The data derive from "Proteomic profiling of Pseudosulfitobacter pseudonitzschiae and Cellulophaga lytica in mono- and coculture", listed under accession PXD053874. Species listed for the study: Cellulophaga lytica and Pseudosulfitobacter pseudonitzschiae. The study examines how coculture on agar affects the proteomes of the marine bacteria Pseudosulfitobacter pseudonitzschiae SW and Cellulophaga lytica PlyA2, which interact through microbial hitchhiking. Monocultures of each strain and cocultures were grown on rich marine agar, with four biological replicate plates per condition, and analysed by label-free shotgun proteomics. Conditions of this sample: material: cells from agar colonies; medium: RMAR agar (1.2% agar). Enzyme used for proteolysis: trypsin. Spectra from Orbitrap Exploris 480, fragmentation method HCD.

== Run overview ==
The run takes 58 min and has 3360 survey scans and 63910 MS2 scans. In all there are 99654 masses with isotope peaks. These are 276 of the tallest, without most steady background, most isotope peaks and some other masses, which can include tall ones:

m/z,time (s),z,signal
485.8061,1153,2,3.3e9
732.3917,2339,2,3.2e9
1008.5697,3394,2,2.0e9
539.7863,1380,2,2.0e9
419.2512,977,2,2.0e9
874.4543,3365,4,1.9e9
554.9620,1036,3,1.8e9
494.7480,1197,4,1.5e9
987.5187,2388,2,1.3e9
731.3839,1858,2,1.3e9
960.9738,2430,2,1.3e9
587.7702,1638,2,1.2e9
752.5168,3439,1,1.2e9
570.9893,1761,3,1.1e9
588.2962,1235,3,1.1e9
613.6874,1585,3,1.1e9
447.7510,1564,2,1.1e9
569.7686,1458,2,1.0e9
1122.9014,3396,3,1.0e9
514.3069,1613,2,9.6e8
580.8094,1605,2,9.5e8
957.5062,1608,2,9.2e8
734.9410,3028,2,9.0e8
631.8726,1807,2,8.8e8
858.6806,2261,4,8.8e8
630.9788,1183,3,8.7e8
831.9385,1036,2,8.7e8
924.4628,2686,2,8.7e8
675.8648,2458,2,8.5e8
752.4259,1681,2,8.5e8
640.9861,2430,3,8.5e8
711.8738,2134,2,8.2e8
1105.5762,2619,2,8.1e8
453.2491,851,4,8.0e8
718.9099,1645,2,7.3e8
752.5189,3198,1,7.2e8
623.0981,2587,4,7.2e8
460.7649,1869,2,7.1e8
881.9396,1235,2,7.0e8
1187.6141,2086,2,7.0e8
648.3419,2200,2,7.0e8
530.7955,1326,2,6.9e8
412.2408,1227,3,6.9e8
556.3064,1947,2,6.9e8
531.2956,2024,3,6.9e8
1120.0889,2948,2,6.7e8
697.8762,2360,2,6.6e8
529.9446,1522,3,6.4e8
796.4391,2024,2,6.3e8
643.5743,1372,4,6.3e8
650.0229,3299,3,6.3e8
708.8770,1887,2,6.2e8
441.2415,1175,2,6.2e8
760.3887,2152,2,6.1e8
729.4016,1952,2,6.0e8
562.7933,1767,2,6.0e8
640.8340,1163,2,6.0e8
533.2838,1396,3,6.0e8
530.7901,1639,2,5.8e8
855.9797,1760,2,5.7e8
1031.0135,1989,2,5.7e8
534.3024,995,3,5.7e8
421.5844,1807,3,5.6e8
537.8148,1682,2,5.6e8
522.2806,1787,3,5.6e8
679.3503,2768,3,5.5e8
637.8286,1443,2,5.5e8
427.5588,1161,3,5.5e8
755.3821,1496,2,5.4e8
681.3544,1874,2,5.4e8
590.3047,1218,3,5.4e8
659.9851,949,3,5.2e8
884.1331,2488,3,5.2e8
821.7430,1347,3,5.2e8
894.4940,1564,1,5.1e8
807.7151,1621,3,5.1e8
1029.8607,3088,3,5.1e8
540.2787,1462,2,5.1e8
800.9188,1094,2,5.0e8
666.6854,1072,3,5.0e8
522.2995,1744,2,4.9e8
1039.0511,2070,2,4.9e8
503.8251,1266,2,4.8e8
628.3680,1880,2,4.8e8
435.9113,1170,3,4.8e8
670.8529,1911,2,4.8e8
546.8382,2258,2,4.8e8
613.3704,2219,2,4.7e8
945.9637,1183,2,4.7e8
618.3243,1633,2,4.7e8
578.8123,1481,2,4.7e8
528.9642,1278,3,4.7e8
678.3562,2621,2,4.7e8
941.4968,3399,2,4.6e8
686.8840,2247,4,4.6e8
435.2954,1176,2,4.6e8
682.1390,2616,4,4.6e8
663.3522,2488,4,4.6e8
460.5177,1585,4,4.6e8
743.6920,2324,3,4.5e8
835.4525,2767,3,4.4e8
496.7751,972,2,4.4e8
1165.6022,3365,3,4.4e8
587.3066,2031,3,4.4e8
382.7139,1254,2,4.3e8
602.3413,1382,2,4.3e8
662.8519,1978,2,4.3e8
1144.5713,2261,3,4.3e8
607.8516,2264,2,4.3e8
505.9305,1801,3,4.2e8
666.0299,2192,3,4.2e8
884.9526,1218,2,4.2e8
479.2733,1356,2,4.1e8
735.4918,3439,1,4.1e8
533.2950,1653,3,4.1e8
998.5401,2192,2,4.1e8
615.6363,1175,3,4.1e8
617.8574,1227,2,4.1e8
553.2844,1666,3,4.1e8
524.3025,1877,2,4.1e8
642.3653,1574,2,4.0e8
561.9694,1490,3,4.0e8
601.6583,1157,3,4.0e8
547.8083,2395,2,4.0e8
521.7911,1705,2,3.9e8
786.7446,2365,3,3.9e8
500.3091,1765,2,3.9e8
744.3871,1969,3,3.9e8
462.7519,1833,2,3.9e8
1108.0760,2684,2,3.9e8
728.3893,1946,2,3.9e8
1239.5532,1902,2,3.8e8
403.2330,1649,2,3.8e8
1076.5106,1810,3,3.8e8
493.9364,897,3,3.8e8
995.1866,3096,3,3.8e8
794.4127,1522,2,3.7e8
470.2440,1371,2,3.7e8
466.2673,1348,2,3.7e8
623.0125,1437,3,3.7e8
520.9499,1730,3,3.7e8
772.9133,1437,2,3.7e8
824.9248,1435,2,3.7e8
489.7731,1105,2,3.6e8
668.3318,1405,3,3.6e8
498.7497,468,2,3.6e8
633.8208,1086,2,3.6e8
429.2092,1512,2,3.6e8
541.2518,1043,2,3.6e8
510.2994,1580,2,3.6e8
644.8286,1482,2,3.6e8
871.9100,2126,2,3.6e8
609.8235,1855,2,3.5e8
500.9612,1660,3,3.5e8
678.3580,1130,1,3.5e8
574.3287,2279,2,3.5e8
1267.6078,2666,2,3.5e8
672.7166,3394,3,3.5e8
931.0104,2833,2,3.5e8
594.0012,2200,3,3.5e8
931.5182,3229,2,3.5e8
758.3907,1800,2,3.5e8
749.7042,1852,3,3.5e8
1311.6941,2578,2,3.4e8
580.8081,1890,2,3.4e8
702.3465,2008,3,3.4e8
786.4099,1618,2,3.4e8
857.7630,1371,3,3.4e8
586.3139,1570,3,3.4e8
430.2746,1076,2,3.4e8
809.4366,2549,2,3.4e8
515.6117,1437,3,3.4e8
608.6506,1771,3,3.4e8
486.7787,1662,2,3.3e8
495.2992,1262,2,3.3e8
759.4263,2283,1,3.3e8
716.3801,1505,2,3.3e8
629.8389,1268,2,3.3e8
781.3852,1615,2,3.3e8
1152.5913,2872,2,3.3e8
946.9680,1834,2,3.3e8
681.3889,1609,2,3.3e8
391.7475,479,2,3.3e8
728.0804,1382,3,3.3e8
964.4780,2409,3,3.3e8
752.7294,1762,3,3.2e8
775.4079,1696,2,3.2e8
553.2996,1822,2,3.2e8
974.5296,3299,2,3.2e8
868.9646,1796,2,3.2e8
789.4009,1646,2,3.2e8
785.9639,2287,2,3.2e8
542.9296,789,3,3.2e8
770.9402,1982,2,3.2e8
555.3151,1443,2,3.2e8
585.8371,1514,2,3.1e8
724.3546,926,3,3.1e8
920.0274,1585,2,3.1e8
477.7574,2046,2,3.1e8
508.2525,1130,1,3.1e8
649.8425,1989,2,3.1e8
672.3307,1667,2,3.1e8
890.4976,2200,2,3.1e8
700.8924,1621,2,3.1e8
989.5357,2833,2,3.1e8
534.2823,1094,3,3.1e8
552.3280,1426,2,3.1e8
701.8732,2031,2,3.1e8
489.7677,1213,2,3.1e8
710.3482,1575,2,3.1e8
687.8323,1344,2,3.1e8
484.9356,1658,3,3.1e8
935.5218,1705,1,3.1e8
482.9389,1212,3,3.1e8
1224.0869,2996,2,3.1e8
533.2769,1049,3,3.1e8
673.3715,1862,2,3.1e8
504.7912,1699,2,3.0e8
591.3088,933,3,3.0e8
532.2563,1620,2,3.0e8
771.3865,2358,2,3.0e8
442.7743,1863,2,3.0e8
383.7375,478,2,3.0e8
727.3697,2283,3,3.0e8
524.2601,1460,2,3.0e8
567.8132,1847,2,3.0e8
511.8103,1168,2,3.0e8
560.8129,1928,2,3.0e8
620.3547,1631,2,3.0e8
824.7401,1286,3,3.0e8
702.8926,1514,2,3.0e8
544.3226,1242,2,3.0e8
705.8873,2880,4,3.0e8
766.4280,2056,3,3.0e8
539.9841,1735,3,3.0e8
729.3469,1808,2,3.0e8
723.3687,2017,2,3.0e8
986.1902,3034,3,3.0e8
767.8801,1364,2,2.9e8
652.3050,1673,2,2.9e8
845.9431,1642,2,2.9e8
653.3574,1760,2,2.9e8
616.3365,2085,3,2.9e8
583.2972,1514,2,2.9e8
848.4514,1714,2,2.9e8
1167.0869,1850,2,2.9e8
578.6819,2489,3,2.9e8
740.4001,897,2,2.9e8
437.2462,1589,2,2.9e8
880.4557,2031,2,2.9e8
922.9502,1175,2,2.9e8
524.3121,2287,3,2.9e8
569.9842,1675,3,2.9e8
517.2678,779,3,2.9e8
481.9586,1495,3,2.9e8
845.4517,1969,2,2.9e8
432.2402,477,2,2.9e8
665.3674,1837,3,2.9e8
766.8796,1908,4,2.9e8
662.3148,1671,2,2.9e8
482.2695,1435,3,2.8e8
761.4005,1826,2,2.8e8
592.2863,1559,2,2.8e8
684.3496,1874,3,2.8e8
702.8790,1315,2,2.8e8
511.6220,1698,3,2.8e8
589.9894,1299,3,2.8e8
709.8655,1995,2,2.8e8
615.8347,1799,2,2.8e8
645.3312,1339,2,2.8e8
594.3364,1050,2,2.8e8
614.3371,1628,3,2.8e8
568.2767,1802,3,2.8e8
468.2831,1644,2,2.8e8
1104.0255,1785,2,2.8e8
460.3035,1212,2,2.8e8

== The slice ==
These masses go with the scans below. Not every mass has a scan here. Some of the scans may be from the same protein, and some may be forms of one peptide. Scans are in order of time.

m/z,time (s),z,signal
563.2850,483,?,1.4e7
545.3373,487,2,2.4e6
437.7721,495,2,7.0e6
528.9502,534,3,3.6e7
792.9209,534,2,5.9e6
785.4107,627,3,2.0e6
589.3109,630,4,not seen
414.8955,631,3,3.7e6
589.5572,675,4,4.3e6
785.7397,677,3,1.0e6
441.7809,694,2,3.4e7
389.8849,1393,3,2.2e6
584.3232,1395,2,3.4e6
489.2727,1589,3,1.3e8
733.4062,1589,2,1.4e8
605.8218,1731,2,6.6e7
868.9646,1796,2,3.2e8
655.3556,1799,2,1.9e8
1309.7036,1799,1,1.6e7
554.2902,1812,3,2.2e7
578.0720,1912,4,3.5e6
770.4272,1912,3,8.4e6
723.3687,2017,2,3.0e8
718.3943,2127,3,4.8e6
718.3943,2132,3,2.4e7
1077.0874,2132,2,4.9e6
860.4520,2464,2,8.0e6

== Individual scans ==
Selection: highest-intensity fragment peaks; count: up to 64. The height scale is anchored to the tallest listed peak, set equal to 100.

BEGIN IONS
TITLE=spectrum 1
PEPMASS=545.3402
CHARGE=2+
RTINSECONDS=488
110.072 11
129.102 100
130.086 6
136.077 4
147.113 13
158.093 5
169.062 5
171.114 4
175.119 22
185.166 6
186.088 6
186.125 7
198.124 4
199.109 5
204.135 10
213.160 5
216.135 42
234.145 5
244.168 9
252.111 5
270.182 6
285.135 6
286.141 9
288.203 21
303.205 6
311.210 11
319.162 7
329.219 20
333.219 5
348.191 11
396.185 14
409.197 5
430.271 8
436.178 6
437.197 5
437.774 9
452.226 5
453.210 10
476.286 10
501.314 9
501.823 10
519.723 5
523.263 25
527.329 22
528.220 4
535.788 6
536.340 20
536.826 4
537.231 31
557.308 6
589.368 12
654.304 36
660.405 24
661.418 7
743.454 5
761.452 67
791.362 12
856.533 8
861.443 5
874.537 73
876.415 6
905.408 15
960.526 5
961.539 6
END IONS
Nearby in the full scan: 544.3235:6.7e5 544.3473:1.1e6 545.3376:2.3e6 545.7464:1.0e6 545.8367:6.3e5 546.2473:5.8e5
Likeliest peptide: SKLTALKGSGK [90%]
Protein: 4Fe-4S ferredoxin iron-sulfur binding domain-containing protein (Celly_1857, F0RCI3)
Fragment ions: 129.102 = y1-H2O, 130.086 = y1-NH3, 147.113 = y1, 186.125 = y2-H2O, 198.124 = b2-H2O, 199.109 = b2-NH3, 204.135 = y2, 216.135 = b2, 311.210 = b3-H2O, 329.219 = b3, 348.191 = y4, 430.271 = b4, 437.774 = y9++, 476.286 = y5, 501.823 = y10++, 536.826 = p-NH3++, 589.368 = y6, 660.405 = y7, 761.452 = y8, 856.533 = y9-H2O, 874.537 = y9

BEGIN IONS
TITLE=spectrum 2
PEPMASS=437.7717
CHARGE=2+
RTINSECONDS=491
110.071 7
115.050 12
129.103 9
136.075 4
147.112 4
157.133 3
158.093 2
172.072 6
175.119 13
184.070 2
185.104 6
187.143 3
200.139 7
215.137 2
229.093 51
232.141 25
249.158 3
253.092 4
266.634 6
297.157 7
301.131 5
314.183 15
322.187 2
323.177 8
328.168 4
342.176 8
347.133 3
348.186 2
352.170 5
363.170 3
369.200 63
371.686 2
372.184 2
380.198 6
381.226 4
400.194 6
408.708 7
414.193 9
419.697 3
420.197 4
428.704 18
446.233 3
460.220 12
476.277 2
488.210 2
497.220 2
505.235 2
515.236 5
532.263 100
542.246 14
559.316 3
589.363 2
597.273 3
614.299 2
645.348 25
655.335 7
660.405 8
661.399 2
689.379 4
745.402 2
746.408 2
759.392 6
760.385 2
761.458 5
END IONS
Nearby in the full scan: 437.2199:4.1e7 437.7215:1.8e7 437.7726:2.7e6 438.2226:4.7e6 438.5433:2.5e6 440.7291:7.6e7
Relative to scan 1, this peptide measures about 215.14 Da lighter. The peaks in common include that scan's y1, y4, y5, y6 and y7. Shifted by that mass: that scan's b4 to 215.137 (b2 here).
Likeliest peptide: LTALKGSGK [90%]
Protein: 4Fe-4S ferredoxin iron-sulfur binding domain-containing protein (Celly_1857, F0RCI3)
Fragment ions: 129.103 = y1-H2O, 147.112 = y1, 187.143 = a2, 215.137 = b2, 322.187 = y7-NH3++, 348.186 = y4, 381.226 = y8++, 476.277 = y5, 589.363 = y6, 660.405 = y7
Likely also present: GGNLYHGR [z=2] - 115.050 = b2, 175.119 = y1, 229.093 = b3, 232.141 = y2, 342.176 = b4, 369.200 = y3, 505.235 = b5, 532.263 = y4

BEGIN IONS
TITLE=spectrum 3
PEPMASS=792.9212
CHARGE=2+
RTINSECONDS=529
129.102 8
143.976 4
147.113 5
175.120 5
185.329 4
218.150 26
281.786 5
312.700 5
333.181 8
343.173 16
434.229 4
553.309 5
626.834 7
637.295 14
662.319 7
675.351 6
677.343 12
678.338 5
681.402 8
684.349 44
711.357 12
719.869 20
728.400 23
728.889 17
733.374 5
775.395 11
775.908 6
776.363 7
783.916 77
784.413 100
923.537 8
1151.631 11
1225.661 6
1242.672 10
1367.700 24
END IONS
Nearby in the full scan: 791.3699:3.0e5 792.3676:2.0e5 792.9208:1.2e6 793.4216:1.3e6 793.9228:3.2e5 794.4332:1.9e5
Likeliest peptide: EGRPIKIENNTDAK [99%]
Protein: 4Fe-4S ferredoxin iron-sulfur binding domain-containing protein (Celly_1857, F0RCI3)
Fragment ions: 129.102 = y1-H2O, 147.113 = y1, 218.150 = y2, 333.181 = y3, 343.173 = b3, 434.229 = y4, 553.309 = b5, 626.834 = b11++, 662.319 = y6, 675.351 = b12-H2O++, 681.402 = b6, 684.349 = b12++, 711.357 = b13-NH3++, 719.869 = b13++, 728.400 = y13++, 783.916 = p-H2O++, 784.413 = p-NH3++, 923.537 = b8, 1151.631 = b10, 1225.661 = y11-NH3, 1242.672 = y11, 1367.700 = b12

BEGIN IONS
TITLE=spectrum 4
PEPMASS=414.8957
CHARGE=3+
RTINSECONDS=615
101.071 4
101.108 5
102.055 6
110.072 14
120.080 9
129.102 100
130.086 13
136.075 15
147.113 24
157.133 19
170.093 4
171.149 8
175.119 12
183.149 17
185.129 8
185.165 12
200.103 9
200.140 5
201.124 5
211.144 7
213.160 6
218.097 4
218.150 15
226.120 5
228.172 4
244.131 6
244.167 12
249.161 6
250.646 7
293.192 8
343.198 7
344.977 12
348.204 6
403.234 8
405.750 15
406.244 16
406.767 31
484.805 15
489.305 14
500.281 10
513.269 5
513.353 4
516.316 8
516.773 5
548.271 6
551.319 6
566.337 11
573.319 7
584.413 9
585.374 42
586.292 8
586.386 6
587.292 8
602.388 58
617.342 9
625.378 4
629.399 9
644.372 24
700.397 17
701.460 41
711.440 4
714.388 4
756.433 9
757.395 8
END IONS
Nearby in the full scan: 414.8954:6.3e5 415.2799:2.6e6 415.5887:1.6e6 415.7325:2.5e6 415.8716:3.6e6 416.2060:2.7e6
Relative to scan 3, the neutral mass is about 342.16 Da lighter. The peaks in common include scan 3's y1 and y2. Moved by the same mass, divided by the ion's charge: that scan's b5 to 211.144 (b2 here), b12++ to 513.269 (b9++ here).
Likeliest peptide: PIKIENNTDAK [75%]; alternatively other [25%]
Protein: 4Fe-4S ferredoxin iron-sulfur binding domain-containing protein (Celly_1857, F0RCI3), if the peptide is right
Fragment ions: 101.108 = immonium K, 102.055 = immonium E, 129.102 = y1-H2O, 130.086 = y1-NH3, 147.113 = y1, 183.149 = a2, 200.140 = y2-H2O, 201.124 = y2-NH3, 211.144 = b2, 218.150 = y2, 348.204 = b6++, 513.269 = b9++, 516.773 = y9++, 548.271 = y5, 573.319 = y10++

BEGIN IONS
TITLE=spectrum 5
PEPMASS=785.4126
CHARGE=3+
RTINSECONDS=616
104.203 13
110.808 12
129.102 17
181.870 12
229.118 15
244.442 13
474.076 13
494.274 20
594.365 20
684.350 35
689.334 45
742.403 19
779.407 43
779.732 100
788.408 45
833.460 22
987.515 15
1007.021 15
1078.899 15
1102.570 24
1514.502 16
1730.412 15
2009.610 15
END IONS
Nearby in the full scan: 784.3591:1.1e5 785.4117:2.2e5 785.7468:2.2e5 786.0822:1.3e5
Likeliest peptide: EGRPIKIENNTDAKVNGSANAR [60%]; alternatively other [40%]
Protein: 4Fe-4S ferredoxin iron-sulfur binding domain-containing protein (Celly_1857, F0RCI3), if the peptide is right
Fragment ions: 494.274 = y10++, 684.350 = b12++, 689.334 = y7, 742.403 = y21+++, 779.407 = p-H2O+++, 779.732 = p-NH3+++, 788.408 = y8, 833.460 = b15++, 987.515 = y10, 1102.570 = y11

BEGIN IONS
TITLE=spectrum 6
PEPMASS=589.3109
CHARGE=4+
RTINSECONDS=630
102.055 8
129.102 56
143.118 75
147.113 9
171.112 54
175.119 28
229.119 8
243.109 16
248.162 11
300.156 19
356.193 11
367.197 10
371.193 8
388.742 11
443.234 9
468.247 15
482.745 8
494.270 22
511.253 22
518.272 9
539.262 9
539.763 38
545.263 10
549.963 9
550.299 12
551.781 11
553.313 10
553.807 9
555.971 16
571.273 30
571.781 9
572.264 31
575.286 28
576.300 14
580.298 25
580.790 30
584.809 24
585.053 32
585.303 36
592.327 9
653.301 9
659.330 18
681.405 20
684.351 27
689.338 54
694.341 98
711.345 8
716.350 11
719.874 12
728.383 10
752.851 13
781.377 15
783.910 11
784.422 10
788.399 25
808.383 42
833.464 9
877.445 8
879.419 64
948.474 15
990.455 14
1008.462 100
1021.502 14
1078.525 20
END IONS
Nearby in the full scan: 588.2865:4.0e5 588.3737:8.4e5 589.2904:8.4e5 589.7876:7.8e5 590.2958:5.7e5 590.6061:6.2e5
Against scan 3, the neutral mass is about 769.39 Da heavier. The peaks in common include scan 3's b5, b6, b12++ and b13++.
Likeliest peptide: EGRPIKIENNTDAKVNGSANAR [99%]
Protein: 4Fe-4S ferredoxin iron-sulfur binding domain-containing protein (Celly_1857, F0RCI3)
Fragment ions: 102.055 = a1, 175.119 = y1, 388.742 = b7-H2O++, 494.270 = y10++, 518.272 = y5, 551.781 = y11++, 553.313 = b5, 555.971 = b15+++, 575.286 = y6, 584.809 = p-H2O++++, 585.053 = p-NH3++++, 585.303 = p-NH3++++ 13C, 659.330 = y13++, 681.405 = b6, 684.351 = b12++, 689.338 = y7, 711.345 = b13-NH3++, 716.350 = y14++, 719.874 = b13++, 783.910 = b14++, 788.399 = y8, 833.464 = b15++
Likely also present: AVEANPETYGK [z=2] - 147.113 = y1, 171.112 = b2, 300.156 = b3, 367.197 = y3, 371.193 = b4, 468.247 = y4, 694.341 = y6, 808.383 = y7, 879.419 = y8, 1008.462 = y9

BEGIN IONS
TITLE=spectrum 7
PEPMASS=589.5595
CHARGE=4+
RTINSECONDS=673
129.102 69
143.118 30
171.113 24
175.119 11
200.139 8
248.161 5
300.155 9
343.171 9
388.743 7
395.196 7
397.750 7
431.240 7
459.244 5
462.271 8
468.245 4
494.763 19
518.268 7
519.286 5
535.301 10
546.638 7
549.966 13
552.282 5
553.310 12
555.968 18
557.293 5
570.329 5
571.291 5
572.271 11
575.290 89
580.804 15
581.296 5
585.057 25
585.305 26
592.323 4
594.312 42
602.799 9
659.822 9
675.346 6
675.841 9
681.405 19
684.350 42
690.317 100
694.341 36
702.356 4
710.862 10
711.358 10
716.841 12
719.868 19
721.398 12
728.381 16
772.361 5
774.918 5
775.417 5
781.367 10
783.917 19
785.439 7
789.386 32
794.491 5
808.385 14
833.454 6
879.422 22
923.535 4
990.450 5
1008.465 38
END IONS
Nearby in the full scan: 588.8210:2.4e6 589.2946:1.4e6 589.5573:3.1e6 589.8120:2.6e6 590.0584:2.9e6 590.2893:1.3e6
Compared with scan 6, this peptide measures about 0.99 Da heavier. Recurring here: that scan's b12++, b13++, b14++, b15++, b15+++, y1, y5 and y6. Shifted by that mass, divided by the ion's charge: scan 6's y7 to 690.317, y8 to 789.386, y10++ to 494.763, y11++ to 552.282, y13++ to 659.822.
Likeliest peptide: EGRPIKIENNTDAKVN(deam)GSANAR [99%]
Protein: 4Fe-4S ferredoxin iron-sulfur binding domain-containing protein (Celly_1857, F0RCI3)
Fragment ions: 175.119 = y1, 200.139 = int AK, 343.171 = b3, 388.743 = b7-H2O++, 395.196 = y8++, 397.750 = b7++, 431.240 = y4, 459.244 = y9++, 462.271 = b8++, 494.763 = y10++, 518.268 = y5, 519.286 = b9++, 535.301 = b5-H2O, 552.282 = y11++, 553.310 = b5, 555.968 = b15+++, 557.293 = y21++++, 575.290 = y6, 585.057 = p-H2O++++, 585.305 = p-NH3++++, 594.312 = b16+++, 602.799 = y12++, 659.822 = y13++, 675.346 = b12-H2O++, 675.841 = b12-NH3++, 681.405 = b6, 684.350 = b12++, 690.317 = y7, 710.862 = b13-H2O++, 711.358 = b13-NH3++, 716.841 = y14++, 719.868 = b13++, 772.361 = y8-NH3, 774.918 = b14-H2O++, 775.417 = b14-H2O++ 13C, 781.367 = y15++, 783.917 = b14++, 789.386 = y8, 794.491 = b7, 833.454 = b15++, 923.535 = b8

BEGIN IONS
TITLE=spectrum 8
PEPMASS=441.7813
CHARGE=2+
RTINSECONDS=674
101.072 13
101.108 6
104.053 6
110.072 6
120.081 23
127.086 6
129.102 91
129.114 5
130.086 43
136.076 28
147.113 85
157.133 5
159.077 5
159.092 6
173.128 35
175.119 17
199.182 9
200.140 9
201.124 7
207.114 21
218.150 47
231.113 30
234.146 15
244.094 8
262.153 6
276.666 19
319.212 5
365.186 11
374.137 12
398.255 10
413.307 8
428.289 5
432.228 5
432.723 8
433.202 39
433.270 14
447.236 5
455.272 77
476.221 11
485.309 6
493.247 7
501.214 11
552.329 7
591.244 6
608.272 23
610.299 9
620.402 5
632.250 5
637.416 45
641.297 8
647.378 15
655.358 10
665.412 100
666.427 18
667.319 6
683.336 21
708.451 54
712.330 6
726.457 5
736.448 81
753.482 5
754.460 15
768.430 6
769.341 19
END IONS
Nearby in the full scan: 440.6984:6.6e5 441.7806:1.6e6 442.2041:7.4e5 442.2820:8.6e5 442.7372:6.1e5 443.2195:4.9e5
Likeliest peptide: RLQGPLAK [99%]
Protein: 4Fe-4S ferredoxin iron-sulfur binding domain-containing protein (Celly_1857, F0RCI3)
Fragment ions: 101.072 = immonium Q, 101.108 = immonium K, 129.102 = y1-H2O, 129.114 = a1, 130.086 = y1-NH3, 147.113 = y1, 200.140 = y2-H2O, 201.124 = y2-NH3, 218.150 = y2, 276.666 = b5++, 398.255 = b3, 428.289 = y4, 433.270 = p-NH3++, 455.272 = b4, 485.309 = y5, 552.329 = b5, 637.416 = a6, 665.412 = b6, 708.451 = a7, 726.457 = y7, 736.448 = b7

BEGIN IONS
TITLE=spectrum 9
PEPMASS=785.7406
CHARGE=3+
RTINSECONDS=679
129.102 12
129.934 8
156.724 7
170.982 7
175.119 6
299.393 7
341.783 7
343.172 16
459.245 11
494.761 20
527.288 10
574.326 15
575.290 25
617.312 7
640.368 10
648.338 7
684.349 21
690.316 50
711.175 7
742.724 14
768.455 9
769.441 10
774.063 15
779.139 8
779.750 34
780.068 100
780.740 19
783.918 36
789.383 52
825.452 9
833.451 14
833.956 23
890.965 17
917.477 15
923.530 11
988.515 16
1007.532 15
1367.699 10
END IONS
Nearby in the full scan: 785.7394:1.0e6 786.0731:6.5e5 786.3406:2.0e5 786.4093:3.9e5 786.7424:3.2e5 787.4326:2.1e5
The same neutral mass as scan 7, at another charge and at about the same time. The peaks in common include scan 7's b14++, b15++, y1, y6, y7, y8, y9++ and y10++.
Likeliest peptide: EGRPIKIENNTDAKVN(deam)GSANAR [90%]
Protein: 4Fe-4S ferredoxin iron-sulfur binding domain-containing protein (Celly_1857, F0RCI3)
Fragment ions: 175.119 = y1, 343.172 = b3, 459.245 = y9++, 494.761 = y10++, 575.290 = y6, 684.349 = b12++, 690.316 = y7, 742.724 = y21+++, 780.068 = p-NH3+++, 783.918 = b14++, 789.383 = y8, 833.451 = b15++, 833.956 = b15++ 13C, 890.965 = b16++, 917.477 = y9, 923.530 = b8, 988.515 = y10, 1367.699 = b12

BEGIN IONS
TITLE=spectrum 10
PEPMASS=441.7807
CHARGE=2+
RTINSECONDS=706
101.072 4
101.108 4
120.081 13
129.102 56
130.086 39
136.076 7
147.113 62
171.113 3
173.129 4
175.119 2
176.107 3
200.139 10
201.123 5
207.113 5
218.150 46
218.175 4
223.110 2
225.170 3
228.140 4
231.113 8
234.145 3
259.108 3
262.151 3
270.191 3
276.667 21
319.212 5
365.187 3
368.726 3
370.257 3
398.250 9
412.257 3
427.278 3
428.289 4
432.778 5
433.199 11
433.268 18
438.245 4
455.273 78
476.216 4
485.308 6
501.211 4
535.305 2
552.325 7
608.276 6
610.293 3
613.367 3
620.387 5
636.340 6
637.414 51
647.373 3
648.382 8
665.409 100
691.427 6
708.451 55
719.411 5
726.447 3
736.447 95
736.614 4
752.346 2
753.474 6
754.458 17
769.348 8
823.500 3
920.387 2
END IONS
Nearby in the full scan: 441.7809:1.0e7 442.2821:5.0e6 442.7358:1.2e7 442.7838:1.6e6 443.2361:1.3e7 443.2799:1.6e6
The same precursor as scan 8. Recurring here: that scan's b5++, b6, b7, y1, y2, y4, y5 and y7.
Likeliest peptide: RLQGPLAK [99%]
Protein: 4Fe-4S ferredoxin iron-sulfur binding domain-containing protein (Celly_1857, F0RCI3)
Fragment ions: 101.072 = immonium Q, 101.108 = immonium K, 129.102 = y1-H2O, 130.086 = y1-NH3, 147.113 = y1, 200.139 = y2-H2O, 201.123 = y2-NH3, 218.150 = y2, 228.140 = b4++, 270.191 = b2, 276.667 = b5++, 368.726 = b7++, 370.257 = a3, 398.250 = b3, 427.278 = a4, 428.289 = y4, 432.778 = p-H2O++, 433.268 = p-NH3++, 438.245 = b4-NH3, 455.273 = b4, 485.308 = y5, 552.325 = b5, 613.367 = y6, 637.414 = a6, 648.382 = b6-NH3, 665.409 = b6, 708.451 = a7, 726.447 = y7, 736.447 = b7

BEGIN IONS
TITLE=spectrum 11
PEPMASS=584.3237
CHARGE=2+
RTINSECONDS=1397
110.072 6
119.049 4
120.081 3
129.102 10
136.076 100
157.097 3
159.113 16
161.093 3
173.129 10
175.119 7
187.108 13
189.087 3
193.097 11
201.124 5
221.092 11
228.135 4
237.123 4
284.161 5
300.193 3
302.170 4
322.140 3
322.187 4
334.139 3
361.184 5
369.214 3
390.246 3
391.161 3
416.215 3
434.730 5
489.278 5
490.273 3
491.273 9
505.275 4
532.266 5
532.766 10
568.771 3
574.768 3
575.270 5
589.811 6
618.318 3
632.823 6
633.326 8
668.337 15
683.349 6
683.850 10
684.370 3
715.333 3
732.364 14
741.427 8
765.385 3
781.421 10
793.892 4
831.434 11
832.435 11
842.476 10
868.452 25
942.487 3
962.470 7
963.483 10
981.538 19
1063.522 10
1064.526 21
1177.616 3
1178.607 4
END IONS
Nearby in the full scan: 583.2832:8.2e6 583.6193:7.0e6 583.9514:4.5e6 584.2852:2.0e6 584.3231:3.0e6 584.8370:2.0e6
Likeliest peptide: SVLSLYDSKR [99%]
Protein: 4Fe-4S ferredoxin iron-sulfur binding domain-containing protein (Celly_1857, F0RCI3)
Fragment ions: 136.076 = immonium Y, 159.113 = a2, 173.129 = int LS-CO, 175.119 = y1, 187.108 = b2, 201.124 = int LS, 300.193 = b3, 369.214 = b4-H2O, 390.246 = y3, 434.730 = y7++, 491.273 = y8++, 505.275 = y4, 668.337 = y5, 781.421 = y6, 868.452 = y7, 981.538 = y8

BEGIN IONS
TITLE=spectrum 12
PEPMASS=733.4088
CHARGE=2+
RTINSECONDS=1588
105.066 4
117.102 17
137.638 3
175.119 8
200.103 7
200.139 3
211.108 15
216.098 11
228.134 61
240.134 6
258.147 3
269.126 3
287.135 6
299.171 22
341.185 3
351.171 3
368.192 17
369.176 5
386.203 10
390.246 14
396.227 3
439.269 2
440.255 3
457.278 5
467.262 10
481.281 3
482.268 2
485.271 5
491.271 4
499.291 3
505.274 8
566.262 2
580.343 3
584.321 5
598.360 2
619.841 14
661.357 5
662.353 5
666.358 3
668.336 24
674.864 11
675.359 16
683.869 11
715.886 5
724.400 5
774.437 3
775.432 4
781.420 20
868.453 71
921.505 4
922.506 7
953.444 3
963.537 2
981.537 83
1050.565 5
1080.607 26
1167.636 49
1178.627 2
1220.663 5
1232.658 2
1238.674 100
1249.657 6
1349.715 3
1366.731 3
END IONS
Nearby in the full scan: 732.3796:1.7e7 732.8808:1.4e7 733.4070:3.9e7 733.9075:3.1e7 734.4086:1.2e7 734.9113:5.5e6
Relative to scan 11, the neutral mass is about 298.17 Da heavier. The peaks in common include that scan's y1, y3, y4, y5, y6, y7, y8 and y8++. Shifted by that mass: scan 11's b2 to 485.271 (b5 here), b3 to 598.360 (b6 here).
Likeliest peptide: VQASVLSLYDSKR [99%]
Protein: 4Fe-4S ferredoxin iron-sulfur binding domain-containing protein (Celly_1857, F0RCI3)
Fragment ions: 175.119 = y1, 200.103 = int QA, 200.139 = a2, 211.108 = b2-NH3, 228.134 = b2, 269.126 = int QAS-H2O, 287.135 = int QAS, 299.171 = b3, 368.192 = b4-H2O, 369.176 = b4-NH3, 386.203 = b4, 390.246 = y3, 457.278 = a5, 467.262 = b5-H2O, 482.268 = y8-H2O++, 485.271 = b5, 491.271 = y8++, 505.274 = y4, 580.343 = b6-H2O, 584.321 = y10++, 598.360 = b6, 619.841 = y11++, 668.336 = y5, 674.864 = y12-H2O++, 675.359 = y12-NH3++, 683.869 = y12++, 724.400 = p-H2O++, 781.420 = y6, 868.453 = y7, 981.537 = y8, 1080.607 = y9, 1167.636 = y10, 1220.663 = y11-H2O, 1238.674 = y11, 1349.715 = y12-NH3, 1366.731 = y12

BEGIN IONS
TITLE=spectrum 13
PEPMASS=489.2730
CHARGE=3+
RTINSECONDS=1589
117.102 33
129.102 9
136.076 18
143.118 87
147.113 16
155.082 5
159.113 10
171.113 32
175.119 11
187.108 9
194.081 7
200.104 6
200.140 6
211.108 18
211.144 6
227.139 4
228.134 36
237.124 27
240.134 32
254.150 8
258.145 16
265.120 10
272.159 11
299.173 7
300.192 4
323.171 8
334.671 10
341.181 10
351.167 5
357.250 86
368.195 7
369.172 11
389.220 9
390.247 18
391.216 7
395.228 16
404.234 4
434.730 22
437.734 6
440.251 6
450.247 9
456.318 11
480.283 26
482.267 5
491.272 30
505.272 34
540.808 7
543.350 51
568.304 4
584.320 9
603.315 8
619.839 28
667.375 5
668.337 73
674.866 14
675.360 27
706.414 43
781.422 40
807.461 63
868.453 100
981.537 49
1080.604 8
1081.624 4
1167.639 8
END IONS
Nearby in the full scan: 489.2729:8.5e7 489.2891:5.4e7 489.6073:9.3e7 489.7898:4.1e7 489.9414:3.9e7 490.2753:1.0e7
Same neutral mass as scan 12, in a different charge state and at about the same time. Recurring here: scan 12's y6, y7, y8, y8++, y9, y10, y10++ and y11++.
Likeliest peptide: VQASVLSLYDSKR [99%]
Protein: 4Fe-4S ferredoxin iron-sulfur binding domain-containing protein (Celly_1857, F0RCI3)
Fragment ions: 136.076 = immonium Y, 159.113 = int SV-CO, 175.119 = y1, 187.108 = int SV, 200.104 = int QA, 200.140 = a2, 211.108 = b2-NH3, 228.134 = b2, 240.134 = int ASV-H2O, 258.145 = int ASV, 299.173 = b3, 300.192 = int SVL, 334.671 = y5++, 368.195 = b4-H2O, 390.247 = y3, 391.216 = y6++, 434.730 = y7++, 482.267 = y8-H2O++, 491.272 = y8++, 505.272 = y4, 540.808 = y9++, 584.320 = y10++, 619.839 = y11++, 667.375 = b7-H2O, 668.337 = y5, 674.866 = y12-H2O++, 675.360 = y12-NH3++, 781.422 = y6, 868.453 = y7, 981.537 = y8, 1080.604 = y9, 1167.639 = y10
Likely also present: GLTYSVPLK [z=2] - 147.113 = y1, 171.113 = b2, 272.159 = b3, 357.250 = y3, 456.318 = y4, 543.350 = y5, 706.414 = y6, 807.461 = y7

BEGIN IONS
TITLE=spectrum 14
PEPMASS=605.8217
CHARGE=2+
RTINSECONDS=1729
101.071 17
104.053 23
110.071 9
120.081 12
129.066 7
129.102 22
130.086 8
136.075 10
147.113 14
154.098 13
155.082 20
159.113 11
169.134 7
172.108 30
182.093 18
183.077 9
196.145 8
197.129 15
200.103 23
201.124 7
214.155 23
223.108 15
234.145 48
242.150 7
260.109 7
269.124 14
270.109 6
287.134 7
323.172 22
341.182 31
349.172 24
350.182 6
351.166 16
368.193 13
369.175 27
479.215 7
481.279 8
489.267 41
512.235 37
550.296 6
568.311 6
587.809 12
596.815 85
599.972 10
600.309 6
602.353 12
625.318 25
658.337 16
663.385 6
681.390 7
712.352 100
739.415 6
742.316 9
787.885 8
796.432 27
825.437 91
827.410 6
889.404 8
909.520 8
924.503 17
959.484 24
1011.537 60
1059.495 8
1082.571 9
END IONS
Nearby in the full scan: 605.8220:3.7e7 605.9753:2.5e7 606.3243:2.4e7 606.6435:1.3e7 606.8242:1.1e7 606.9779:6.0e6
Likeliest peptide: QASVLSLYDSK [99%]
Protein: 4Fe-4S ferredoxin iron-sulfur binding domain-containing protein (Celly_1857, F0RCI3)
Fragment ions: 101.071 = a1, 129.102 = y1-H2O, 130.086 = y1-NH3, 136.075 = immonium Y, 147.113 = y1, 172.108 = a2, 182.093 = b2-H2O, 183.077 = b2-NH3, 200.103 = b2, 201.124 = int LS, 234.145 = y2, 269.124 = b3-H2O, 270.109 = b3-NH3, 287.134 = b3, 349.172 = y3, 368.193 = b4-H2O, 369.175 = b4-NH3, 479.215 = int SLYD, 481.279 = b5-H2O, 512.235 = y4, 568.311 = b6-H2O, 596.815 = p-H2O++, 625.318 = y5, 681.390 = b7-H2O, 712.352 = y6, 825.437 = y7, 924.503 = y8, 959.484 = b9-H2O, 1011.537 = y9, 1082.571 = y10

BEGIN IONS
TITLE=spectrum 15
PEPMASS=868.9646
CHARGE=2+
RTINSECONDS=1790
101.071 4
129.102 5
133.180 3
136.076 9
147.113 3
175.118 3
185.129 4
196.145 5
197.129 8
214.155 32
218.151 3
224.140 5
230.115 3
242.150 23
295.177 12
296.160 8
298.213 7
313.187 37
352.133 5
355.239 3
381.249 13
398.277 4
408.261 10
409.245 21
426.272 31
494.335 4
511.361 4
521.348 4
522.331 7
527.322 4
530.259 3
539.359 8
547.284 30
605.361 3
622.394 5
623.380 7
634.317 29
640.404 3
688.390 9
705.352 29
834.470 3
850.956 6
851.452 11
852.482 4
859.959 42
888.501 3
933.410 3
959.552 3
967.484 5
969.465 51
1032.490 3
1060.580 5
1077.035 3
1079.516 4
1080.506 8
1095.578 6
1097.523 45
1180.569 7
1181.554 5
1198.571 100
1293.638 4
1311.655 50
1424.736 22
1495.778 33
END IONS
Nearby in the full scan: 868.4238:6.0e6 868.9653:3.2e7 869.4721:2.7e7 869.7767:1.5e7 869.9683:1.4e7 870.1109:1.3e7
Likeliest peptide: QIALLTQTYASPSTSR [99%]
Protein: 4Fe-4S ferredoxin iron-sulfur binding domain-containing protein (Celly_1857, F0RCI3)
Fragment ions: 101.071 = a1, 136.076 = immonium Y, 175.118 = y1, 185.129 = int IA, 214.155 = a2, 224.140 = b2-H2O, 230.115 = int TQ, 242.150 = b2, 295.177 = b3-H2O, 296.160 = b3-NH3, 298.213 = int IAL, 313.187 = b3, 398.277 = a4, 408.261 = b4-H2O, 409.245 = b4-NH3, 426.272 = b4, 511.361 = a5, 521.348 = b5-H2O, 522.331 = b5-NH3, 530.259 = y5-NH3, 539.359 = b5, 547.284 = y5, 622.394 = b6-H2O, 623.380 = b6-NH3, 634.317 = y6, 640.404 = b6, 705.352 = y7, 852.482 = b8-NH3, 859.959 = p-H2O++, 969.465 = y9, 1079.516 = y10-H2O, 1080.506 = y10-NH3, 1097.523 = y10, 1180.569 = y11-H2O, 1181.554 = y11-NH3, 1198.571 = y11, 1293.638 = y12-H2O, 1311.655 = y12, 1424.736 = y13, 1495.778 = y14

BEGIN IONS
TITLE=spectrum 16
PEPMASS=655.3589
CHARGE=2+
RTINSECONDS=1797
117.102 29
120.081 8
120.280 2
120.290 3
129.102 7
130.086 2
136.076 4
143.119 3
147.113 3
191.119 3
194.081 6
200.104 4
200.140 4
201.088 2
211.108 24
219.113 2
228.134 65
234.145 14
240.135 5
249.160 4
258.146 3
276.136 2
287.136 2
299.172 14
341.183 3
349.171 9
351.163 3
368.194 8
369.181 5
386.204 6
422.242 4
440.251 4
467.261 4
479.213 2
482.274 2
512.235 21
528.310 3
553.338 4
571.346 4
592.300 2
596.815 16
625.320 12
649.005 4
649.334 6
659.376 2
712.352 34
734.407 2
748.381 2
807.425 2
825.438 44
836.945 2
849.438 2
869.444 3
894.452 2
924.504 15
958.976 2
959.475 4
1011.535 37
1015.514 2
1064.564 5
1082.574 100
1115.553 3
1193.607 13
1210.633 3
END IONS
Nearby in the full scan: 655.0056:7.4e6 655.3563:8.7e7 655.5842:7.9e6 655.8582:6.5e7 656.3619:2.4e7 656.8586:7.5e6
Compared with scan 14, this peptide measures about 99.07 Da heavier. The peaks in common include scan 14's y3, y4, y5, y6, y7, y8, y9 and y10. Shifted by that mass: scan 14's b2 to 299.172 (b3 here), b3 to 386.204 (b4 here).
Likeliest peptide: VQASVLSLYDSK [90%]
Protein: 4Fe-4S ferredoxin iron-sulfur binding domain-containing protein (Celly_1857, F0RCI3)
Fragment ions: 129.102 = y1-H2O, 130.086 = y1-NH3, 136.076 = immonium Y, 147.113 = y1, 200.104 = int QA, 200.140 = a2, 211.108 = b2-NH3, 228.134 = b2, 234.145 = y2, 240.135 = int ASV-H2O, 258.146 = int ASV, 287.136 = int QAS, 299.172 = b3, 349.171 = y3, 368.194 = b4-H2O, 369.181 = b4-NH3, 386.204 = b4, 467.261 = b5-H2O, 479.213 = int SLYD, 512.235 = y4, 596.815 = y11-H2O++, 625.320 = y5, 712.352 = y6, 807.425 = y7-H2O, 825.438 = y7, 924.504 = y8, 1011.535 = y9, 1064.564 = y10-H2O, 1082.574 = y10, 1193.607 = y11-NH3, 1210.633 = y11

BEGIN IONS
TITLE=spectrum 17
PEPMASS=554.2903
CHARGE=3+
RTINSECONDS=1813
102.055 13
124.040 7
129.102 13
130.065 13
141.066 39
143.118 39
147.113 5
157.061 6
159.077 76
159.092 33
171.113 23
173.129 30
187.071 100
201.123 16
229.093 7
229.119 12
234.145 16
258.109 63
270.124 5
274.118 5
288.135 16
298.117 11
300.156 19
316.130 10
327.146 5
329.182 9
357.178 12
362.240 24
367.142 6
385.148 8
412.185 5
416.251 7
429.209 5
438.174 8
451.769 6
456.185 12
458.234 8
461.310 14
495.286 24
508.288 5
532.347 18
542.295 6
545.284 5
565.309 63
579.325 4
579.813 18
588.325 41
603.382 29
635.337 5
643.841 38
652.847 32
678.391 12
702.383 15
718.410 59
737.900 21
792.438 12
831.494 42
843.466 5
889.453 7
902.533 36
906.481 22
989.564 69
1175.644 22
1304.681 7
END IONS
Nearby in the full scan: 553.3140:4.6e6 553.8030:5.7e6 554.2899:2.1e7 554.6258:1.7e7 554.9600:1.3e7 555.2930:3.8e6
Likeliest peptide: GEAVEWSALDAAVKSK [99%]
Protein: 4Fe-4S ferredoxin iron-sulfur binding domain-containing protein (Celly_1857, F0RCI3)
Fragment ions: 102.055 = immonium E, 129.102 = y1-H2O, 143.118 = int AV-CO, 147.113 = y1, 159.077 = a2, 159.092 = immonium W, 171.113 = int AV, 187.071 = b2, 229.119 = int VE, 234.145 = y2, 258.109 = b3, 274.118 = int WS, 288.135 = int EW-CO, 298.117 = int EW-H2O, 300.156 = int EAV, 316.130 = int EW, 329.182 = a4, 357.178 = b4, 362.240 = y3, 416.251 = y8++, 451.769 = y9++, 461.310 = y4, 495.286 = y10++, 532.347 = y5, 579.325 = y11-H2O++, 579.813 = y11-NH3++, 588.325 = y11++, 603.382 = y6, 643.841 = y12-H2O++, 652.847 = y12++, 702.383 = y13++, 718.410 = y7, 737.900 = y14++, 831.494 = y8, 902.533 = y9, 989.564 = y10, 1175.644 = y11, 1304.681 = y12
Likely also present: SLNNIGSVFR [z=2] - 201.123 = b2, 429.209 = b4, 508.288 = y4, 542.295 = b5, 565.309 = y5, 678.391 = y6, 792.438 = y7, 906.481 = y8

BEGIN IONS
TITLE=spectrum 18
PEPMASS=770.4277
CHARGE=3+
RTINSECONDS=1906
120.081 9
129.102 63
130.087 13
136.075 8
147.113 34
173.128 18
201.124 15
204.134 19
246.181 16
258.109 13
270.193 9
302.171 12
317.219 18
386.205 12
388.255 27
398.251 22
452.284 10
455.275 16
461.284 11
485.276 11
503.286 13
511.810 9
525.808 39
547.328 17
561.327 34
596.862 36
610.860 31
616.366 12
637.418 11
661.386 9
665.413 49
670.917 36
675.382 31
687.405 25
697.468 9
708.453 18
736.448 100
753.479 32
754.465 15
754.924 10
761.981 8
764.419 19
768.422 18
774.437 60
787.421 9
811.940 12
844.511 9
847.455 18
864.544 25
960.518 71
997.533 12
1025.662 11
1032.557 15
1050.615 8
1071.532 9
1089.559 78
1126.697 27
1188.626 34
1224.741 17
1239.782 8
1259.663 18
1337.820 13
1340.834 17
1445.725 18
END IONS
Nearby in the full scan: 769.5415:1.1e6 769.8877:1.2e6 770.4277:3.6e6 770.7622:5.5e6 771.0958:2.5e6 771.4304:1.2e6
Relative to scan 8, the neutral mass is about 1426.71 Da heavier. The peaks in common include scan 8's b3, b4, b6, b7 and y1.
Likeliest peptide: RLQGPLAKGEAVEWSALDAAVK [99%]
Protein: 4Fe-4S ferredoxin iron-sulfur binding domain-containing protein (Celly_1857, F0RCI3)
Fragment ions: 129.102 = y1-H2O, 130.087 = y1-NH3, 147.113 = y1, 246.181 = y2, 258.109 = int GEA, 270.193 = b2, 317.219 = y3, 386.205 = int AKGE, 388.255 = y4, 398.251 = b3, 452.284 = b9-H2O++, 455.275 = b4, 461.284 = b9++, 485.276 = y5-H2O, 503.286 = y5, 525.808 = b10++, 561.327 = b11++, 610.860 = b12++, 616.366 = y6, 637.418 = a6, 665.413 = b6, 675.382 = b13++, 687.405 = y7, 708.453 = a7, 736.448 = b7, 764.419 = p-H2O+++, 768.422 = b14++, 774.437 = y8, 787.421 = y15++, 811.940 = b15++, 847.455 = b16++, 864.544 = b8, 960.518 = y9, 1032.557 = b20++, 1050.615 = b10, 1089.559 = y10, 1188.626 = y11, 1259.663 = y12, 1445.725 = y14

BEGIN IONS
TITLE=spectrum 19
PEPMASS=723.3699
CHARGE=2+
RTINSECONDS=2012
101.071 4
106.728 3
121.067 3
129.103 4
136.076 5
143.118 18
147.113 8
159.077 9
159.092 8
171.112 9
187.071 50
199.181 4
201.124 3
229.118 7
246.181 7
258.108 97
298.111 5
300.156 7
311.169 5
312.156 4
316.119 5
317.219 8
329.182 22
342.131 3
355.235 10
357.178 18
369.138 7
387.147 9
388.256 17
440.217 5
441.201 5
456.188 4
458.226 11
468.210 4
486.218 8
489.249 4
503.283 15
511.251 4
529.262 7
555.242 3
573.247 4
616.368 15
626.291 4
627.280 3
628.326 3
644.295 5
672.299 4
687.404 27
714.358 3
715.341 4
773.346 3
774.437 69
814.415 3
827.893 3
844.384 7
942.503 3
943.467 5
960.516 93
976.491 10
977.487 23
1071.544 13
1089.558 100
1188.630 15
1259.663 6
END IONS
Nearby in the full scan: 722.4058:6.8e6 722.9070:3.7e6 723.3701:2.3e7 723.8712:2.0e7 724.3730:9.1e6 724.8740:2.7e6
Compared with scan 17, this peptide measures about 215.12 Da lighter. Recurring here: that scan's b2, b3, b4 and y1. Moved by the same mass: that scan's y4 to 246.181 (y2 here), y5 to 317.219 (y3 here), y6 to 388.256 (y4 here), y7 to 503.283 (y5 here), y8 to 616.368 (y6 here).
Likeliest peptide: GEAVEWSALDAAVK [99%]
Protein: 4Fe-4S ferredoxin iron-sulfur binding domain-containing protein (Celly_1857, F0RCI3)
Fragment ions: 129.103 = y1-H2O, 143.118 = int AV-CO, 147.113 = y1, 159.077 = a2, 159.092 = immonium W, 171.112 = int AV, 187.071 = b2, 201.124 = int VE-CO, 229.118 = int VE, 246.181 = y2, 258.108 = b3, 300.156 = int EAV, 317.219 = y3, 329.182 = a4, 357.178 = b4, 388.256 = y4, 458.226 = a5, 468.210 = b5-H2O, 486.218 = b5, 503.283 = y5, 616.368 = y6, 672.299 = b6, 687.404 = y7, 714.358 = p-H2O++, 774.437 = y8, 942.503 = y9-H2O, 960.516 = y9, 1071.544 = y10-H2O, 1089.558 = y10, 1188.630 = y11, 1259.663 = y12

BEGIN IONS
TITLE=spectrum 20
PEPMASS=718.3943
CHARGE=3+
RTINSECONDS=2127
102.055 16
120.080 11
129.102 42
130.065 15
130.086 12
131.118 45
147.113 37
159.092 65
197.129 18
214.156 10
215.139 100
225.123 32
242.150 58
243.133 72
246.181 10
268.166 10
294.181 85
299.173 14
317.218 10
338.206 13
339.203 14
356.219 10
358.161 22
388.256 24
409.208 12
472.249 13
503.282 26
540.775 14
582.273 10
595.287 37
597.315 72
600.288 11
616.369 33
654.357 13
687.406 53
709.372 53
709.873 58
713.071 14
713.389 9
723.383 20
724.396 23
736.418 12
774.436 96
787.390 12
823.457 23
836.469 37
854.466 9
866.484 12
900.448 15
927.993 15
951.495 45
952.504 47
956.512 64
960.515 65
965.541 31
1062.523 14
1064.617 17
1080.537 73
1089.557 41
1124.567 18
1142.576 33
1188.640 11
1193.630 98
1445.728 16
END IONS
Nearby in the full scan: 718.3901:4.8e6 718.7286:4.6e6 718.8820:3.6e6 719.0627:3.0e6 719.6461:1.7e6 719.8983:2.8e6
Relative to scan 18, the neutral mass is about 156.10 Da lighter. Shared peaks include scan 18's y4, y5, y6, y7, y8, y9, y10 and y14. Moved by the same mass: scan 18's b3 to 242.150 (b2 here), b4 to 299.173 (b3 here).
Likeliest peptide: LQGPLAKGEAVEWSALDAAVK [99%]
Protein: 4Fe-4S ferredoxin iron-sulfur binding domain-containing protein (Celly_1857, F0RCI3)
Fragment ions: 102.055 = immonium E, 129.102 = y1-H2O, 130.086 = y1-NH3, 147.113 = y1, 159.092 = immonium W, 214.156 = a2, 225.123 = b2-NH3, 242.150 = b2, 246.181 = y2, 268.166 = int GPL, 299.173 = b3, 317.218 = y3, 339.203 = int GPLA, 388.256 = y4, 472.249 = y9-NH3++, 503.282 = y5, 616.369 = y6, 687.406 = y7, 774.436 = y8, 956.512 = y19++, 960.515 = y9, 965.541 = b10, 1064.617 = b11, 1089.557 = y10, 1445.728 = y14

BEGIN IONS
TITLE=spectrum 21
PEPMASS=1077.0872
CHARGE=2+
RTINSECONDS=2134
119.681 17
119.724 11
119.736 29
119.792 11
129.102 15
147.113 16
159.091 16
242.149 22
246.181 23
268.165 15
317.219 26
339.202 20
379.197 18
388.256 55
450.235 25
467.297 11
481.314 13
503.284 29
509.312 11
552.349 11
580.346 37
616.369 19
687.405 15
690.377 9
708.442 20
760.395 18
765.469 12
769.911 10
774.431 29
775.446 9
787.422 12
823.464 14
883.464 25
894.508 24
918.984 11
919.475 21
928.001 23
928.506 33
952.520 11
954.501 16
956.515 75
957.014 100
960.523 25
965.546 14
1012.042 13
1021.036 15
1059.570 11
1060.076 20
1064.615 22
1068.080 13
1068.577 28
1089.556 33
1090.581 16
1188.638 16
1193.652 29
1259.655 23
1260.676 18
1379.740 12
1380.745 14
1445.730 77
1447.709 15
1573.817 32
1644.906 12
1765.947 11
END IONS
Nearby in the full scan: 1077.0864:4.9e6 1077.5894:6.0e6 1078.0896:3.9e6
Same neutral mass as scan 20, in a different charge state and at about the same time. Recurring here: that scan's y5, y6, y7, y8, y9, y10, y14 and y19++.
Likeliest peptide: LQGPLAKGEAVEWSALDAAVK [99%]
Protein: 4Fe-4S ferredoxin iron-sulfur binding domain-containing protein (Celly_1857, F0RCI3)
Fragment ions: 129.102 = y1-H2O, 147.113 = y1, 159.091 = immonium W, 242.149 = b2, 246.181 = y2, 268.165 = int GPL, 317.219 = y3, 339.202 = int GPLA, 379.197 = b4-NH3, 388.256 = y4, 467.297 = int PLAKG, 481.314 = a5, 503.284 = y5, 509.312 = b5, 552.349 = a6, 580.346 = b6, 616.369 = y6, 687.405 = y7, 690.377 = b13++, 708.442 = b7, 760.395 = b15-H2O++, 765.469 = b8, 774.431 = y8, 787.422 = y15++, 883.464 = b17++, 894.508 = b9, 918.984 = b18++, 919.475 = y18-NH3++, 928.001 = y18++, 928.506 = y18++ 13C, 954.501 = b19++, 956.515 = y19++, 957.014 = y19++ 13C, 960.523 = y9, 965.546 = b10, 1012.042 = y20-NH3++, 1064.615 = b11, 1068.080 = p-H2O++, 1068.577 = p-NH3++, 1089.556 = y10, 1188.638 = y11, 1193.652 = b12, 1259.655 = y12, 1379.740 = b13, 1380.745 = b13 13C, 1445.730 = y14, 1573.817 = y15, 1765.947 = b17

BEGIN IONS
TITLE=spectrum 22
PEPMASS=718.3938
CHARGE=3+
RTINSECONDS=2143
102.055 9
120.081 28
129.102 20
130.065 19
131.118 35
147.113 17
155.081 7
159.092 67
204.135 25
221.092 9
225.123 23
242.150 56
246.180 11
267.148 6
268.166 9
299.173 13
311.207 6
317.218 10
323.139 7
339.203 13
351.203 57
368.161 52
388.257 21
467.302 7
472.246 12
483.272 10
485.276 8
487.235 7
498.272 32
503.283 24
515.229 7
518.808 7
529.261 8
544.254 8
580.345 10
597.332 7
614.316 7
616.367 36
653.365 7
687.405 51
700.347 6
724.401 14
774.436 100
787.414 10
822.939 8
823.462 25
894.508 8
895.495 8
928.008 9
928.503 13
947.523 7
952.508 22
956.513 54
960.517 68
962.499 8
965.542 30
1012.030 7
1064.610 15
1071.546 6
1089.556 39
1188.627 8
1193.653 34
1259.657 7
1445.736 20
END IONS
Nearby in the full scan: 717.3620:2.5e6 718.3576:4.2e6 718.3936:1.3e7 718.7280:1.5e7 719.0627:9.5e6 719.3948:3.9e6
The same neutral mass as scan 21, in a different charge state and at about the same time. Recurring here: scan 21's y9, y10, y11, y12, y14, y15++, y18++ and y19++.
Likeliest peptide: LQGPLAKGEAVEWSALDAAVK [99%]
Protein: 4Fe-4S ferredoxin iron-sulfur binding domain-containing protein (Celly_1857, F0RCI3)
Fragment ions: 102.055 = immonium E, 129.102 = y1-H2O, 147.113 = y1, 155.081 = int GP, 159.092 = immonium W, 225.123 = b2-NH3, 242.150 = b2, 246.180 = y2, 268.166 = int GPL, 299.173 = b3, 317.218 = y3, 339.203 = int GPLA, 388.257 = y4, 467.302 = int PLAKG, 472.246 = y9-NH3++, 483.272 = b10++, 485.276 = y5-H2O, 503.283 = y5, 580.345 = b6, 597.332 = b12++, 616.367 = y6, 687.405 = y7, 774.436 = y8, 787.414 = y15++, 822.939 = y16++, 894.508 = b9, 928.008 = y18++, 928.503 = y18++ 13C, 947.523 = b10-H2O, 956.513 = y19++, 960.517 = y9, 965.542 = b10, 1012.030 = y20-NH3++, 1064.610 = b11, 1071.546 = y10-H2O, 1089.556 = y10, 1188.627 = y11, 1193.653 = b12, 1259.657 = y12, 1445.736 = y14

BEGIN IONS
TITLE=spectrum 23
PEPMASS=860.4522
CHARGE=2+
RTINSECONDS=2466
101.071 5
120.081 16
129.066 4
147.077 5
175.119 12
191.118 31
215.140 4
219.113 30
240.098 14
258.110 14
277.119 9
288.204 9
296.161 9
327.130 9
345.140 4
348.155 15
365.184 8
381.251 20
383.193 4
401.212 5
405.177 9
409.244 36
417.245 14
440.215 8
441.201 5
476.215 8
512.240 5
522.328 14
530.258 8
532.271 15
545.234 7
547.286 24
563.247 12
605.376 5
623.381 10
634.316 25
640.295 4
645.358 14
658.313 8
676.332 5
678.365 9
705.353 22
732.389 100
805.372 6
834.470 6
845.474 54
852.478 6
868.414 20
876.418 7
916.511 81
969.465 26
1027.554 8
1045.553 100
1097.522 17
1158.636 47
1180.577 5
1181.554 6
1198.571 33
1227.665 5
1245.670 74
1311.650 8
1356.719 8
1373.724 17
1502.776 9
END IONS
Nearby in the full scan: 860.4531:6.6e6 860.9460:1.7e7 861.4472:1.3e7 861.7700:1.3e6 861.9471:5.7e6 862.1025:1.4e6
Compared with scan 15, the neutral mass is about 17.02 Da lighter. Recurring here: that scan's y1, y5, y6, y7, y9, y10, y11 and y12. Shifted by that mass: that scan's b3 to 296.161, b4 to 409.244, b5 to 522.328, b6 to 623.381.
Likeliest peptide: (pyro)-QIALLTQTYASPSTSR [99%]
Protein: 4Fe-4S ferredoxin iron-sulfur binding domain-containing protein (Celly_1857, F0RCI3)
Fragment ions: 101.071 = immonium Q, 175.119 = y1, 296.161 = b3, 381.251 = a4, 409.244 = b4, 522.328 = b5, 530.258 = y5-NH3, 547.286 = y5, 623.381 = b6, 634.316 = y6, 705.353 = y7, 834.470 = b8-H2O, 852.478 = b8, 868.414 = y8, 969.465 = y9, 1097.522 = y10, 1181.554 = y11-NH3, 1198.571 = y11, 1311.650 = y12

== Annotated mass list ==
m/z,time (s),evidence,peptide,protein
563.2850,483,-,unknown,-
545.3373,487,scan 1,SKLTALKGSGK,4Fe-4S ferredoxin iron-sulfur binding domain-containing protein (F0RCI3)
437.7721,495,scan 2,LTALKGSGK,4Fe-4S ferredoxin iron-sulfur binding domain-containing protein (F0RCI3)
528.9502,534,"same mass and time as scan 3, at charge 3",EGRPIKIENNTDAK,4Fe-4S ferredoxin iron-sulfur binding domain-containing protein (F0RCI3)
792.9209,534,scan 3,EGRPIKIENNTDAK,4Fe-4S ferredoxin iron-sulfur binding domain-containing protein (F0RCI3)
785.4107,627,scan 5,EGRPIKIENNTDAKVNGSANAR (uncertain),"4Fe-4S ferredoxin iron-sulfur binding domain-containing protein (F0RCI3), if the peptide is right"
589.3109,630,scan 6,EGRPIKIENNTDAKVNGSANAR,4Fe-4S ferredoxin iron-sulfur binding domain-containing protein (F0RCI3)
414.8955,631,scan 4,PIKIENNTDAK (uncertain),"4Fe-4S ferredoxin iron-sulfur binding domain-containing protein (F0RCI3), if the peptide is right"
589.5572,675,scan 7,EGRPIKIENNTDAKVN(deam)GSANAR,4Fe-4S ferredoxin iron-sulfur binding domain-containing protein (F0RCI3)
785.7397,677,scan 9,EGRPIKIENNTDAKVN(deam)GSANAR,4Fe-4S ferredoxin iron-sulfur binding domain-containing protein (F0RCI3)
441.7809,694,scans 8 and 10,RLQGPLAK,4Fe-4S ferredoxin iron-sulfur binding domain-containing protein (F0RCI3)
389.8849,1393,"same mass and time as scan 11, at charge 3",SVLSLYDSKR,4Fe-4S ferredoxin iron-sulfur binding domain-containing protein (F0RCI3)
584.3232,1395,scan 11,SVLSLYDSKR,4Fe-4S ferredoxin iron-sulfur binding domain-containing protein (F0RCI3)
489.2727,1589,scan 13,VQASVLSLYDSKR,4Fe-4S ferredoxin iron-sulfur binding domain-containing protein (F0RCI3)
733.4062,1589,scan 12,VQASVLSLYDSKR,4Fe-4S ferredoxin iron-sulfur binding domain-containing protein (F0RCI3)
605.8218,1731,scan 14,QASVLSLYDSK,4Fe-4S ferredoxin iron-sulfur binding domain-containing protein (F0RCI3)
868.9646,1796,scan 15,QIALLTQTYASPSTSR,4Fe-4S ferredoxin iron-sulfur binding domain-containing protein (F0RCI3)
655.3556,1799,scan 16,VQASVLSLYDSK,4Fe-4S ferredoxin iron-sulfur binding domain-containing protein (F0RCI3)
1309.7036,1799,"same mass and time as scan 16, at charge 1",VQASVLSLYDSK,4Fe-4S ferredoxin iron-sulfur binding domain-containing protein (F0RCI3)
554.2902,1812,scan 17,GEAVEWSALDAAVKSK,4Fe-4S ferredoxin iron-sulfur binding domain-containing protein (F0RCI3)
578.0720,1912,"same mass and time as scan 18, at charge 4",RLQGPLAKGEAVEWSALDAAVK,4Fe-4S ferredoxin iron-sulfur binding domain-containing protein (F0RCI3)
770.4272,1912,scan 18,RLQGPLAKGEAVEWSALDAAVK,4Fe-4S ferredoxin iron-sulfur binding domain-containing protein (F0RCI3)
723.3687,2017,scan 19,GEAVEWSALDAAVK,4Fe-4S ferredoxin iron-sulfur binding domain-containing protein (F0RCI3)
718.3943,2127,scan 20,LQGPLAKGEAVEWSALDAAVK,4Fe-4S ferredoxin iron-sulfur binding domain-containing protein (F0RCI3)
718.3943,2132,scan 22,LQGPLAKGEAVEWSALDAAVK,4Fe-4S ferredoxin iron-sulfur binding domain-containing protein (F0RCI3)
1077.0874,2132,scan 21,LQGPLAKGEAVEWSALDAAVK,4Fe-4S ferredoxin iron-sulfur binding domain-containing protein (F0RCI3)
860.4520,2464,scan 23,(pyro)-QIALLTQTYASPSTSR,4Fe-4S ferredoxin iron-sulfur binding domain-containing protein (F0RCI3)

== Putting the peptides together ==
- Scans 1, 2, 3, 6, 7, 8, 9, 10, 11, 12, 13, 14, 15, 16, 17, 18, 19, 20, 21, 22 and 23: 14 peptides of 4Fe-4S ferredoxin iron-sulfur binding domain-containing protein (Celly_1857, F0RCI3). These scans cover residues 115-197 of its 1041 residues. Scans 4 and 5 may belong here too.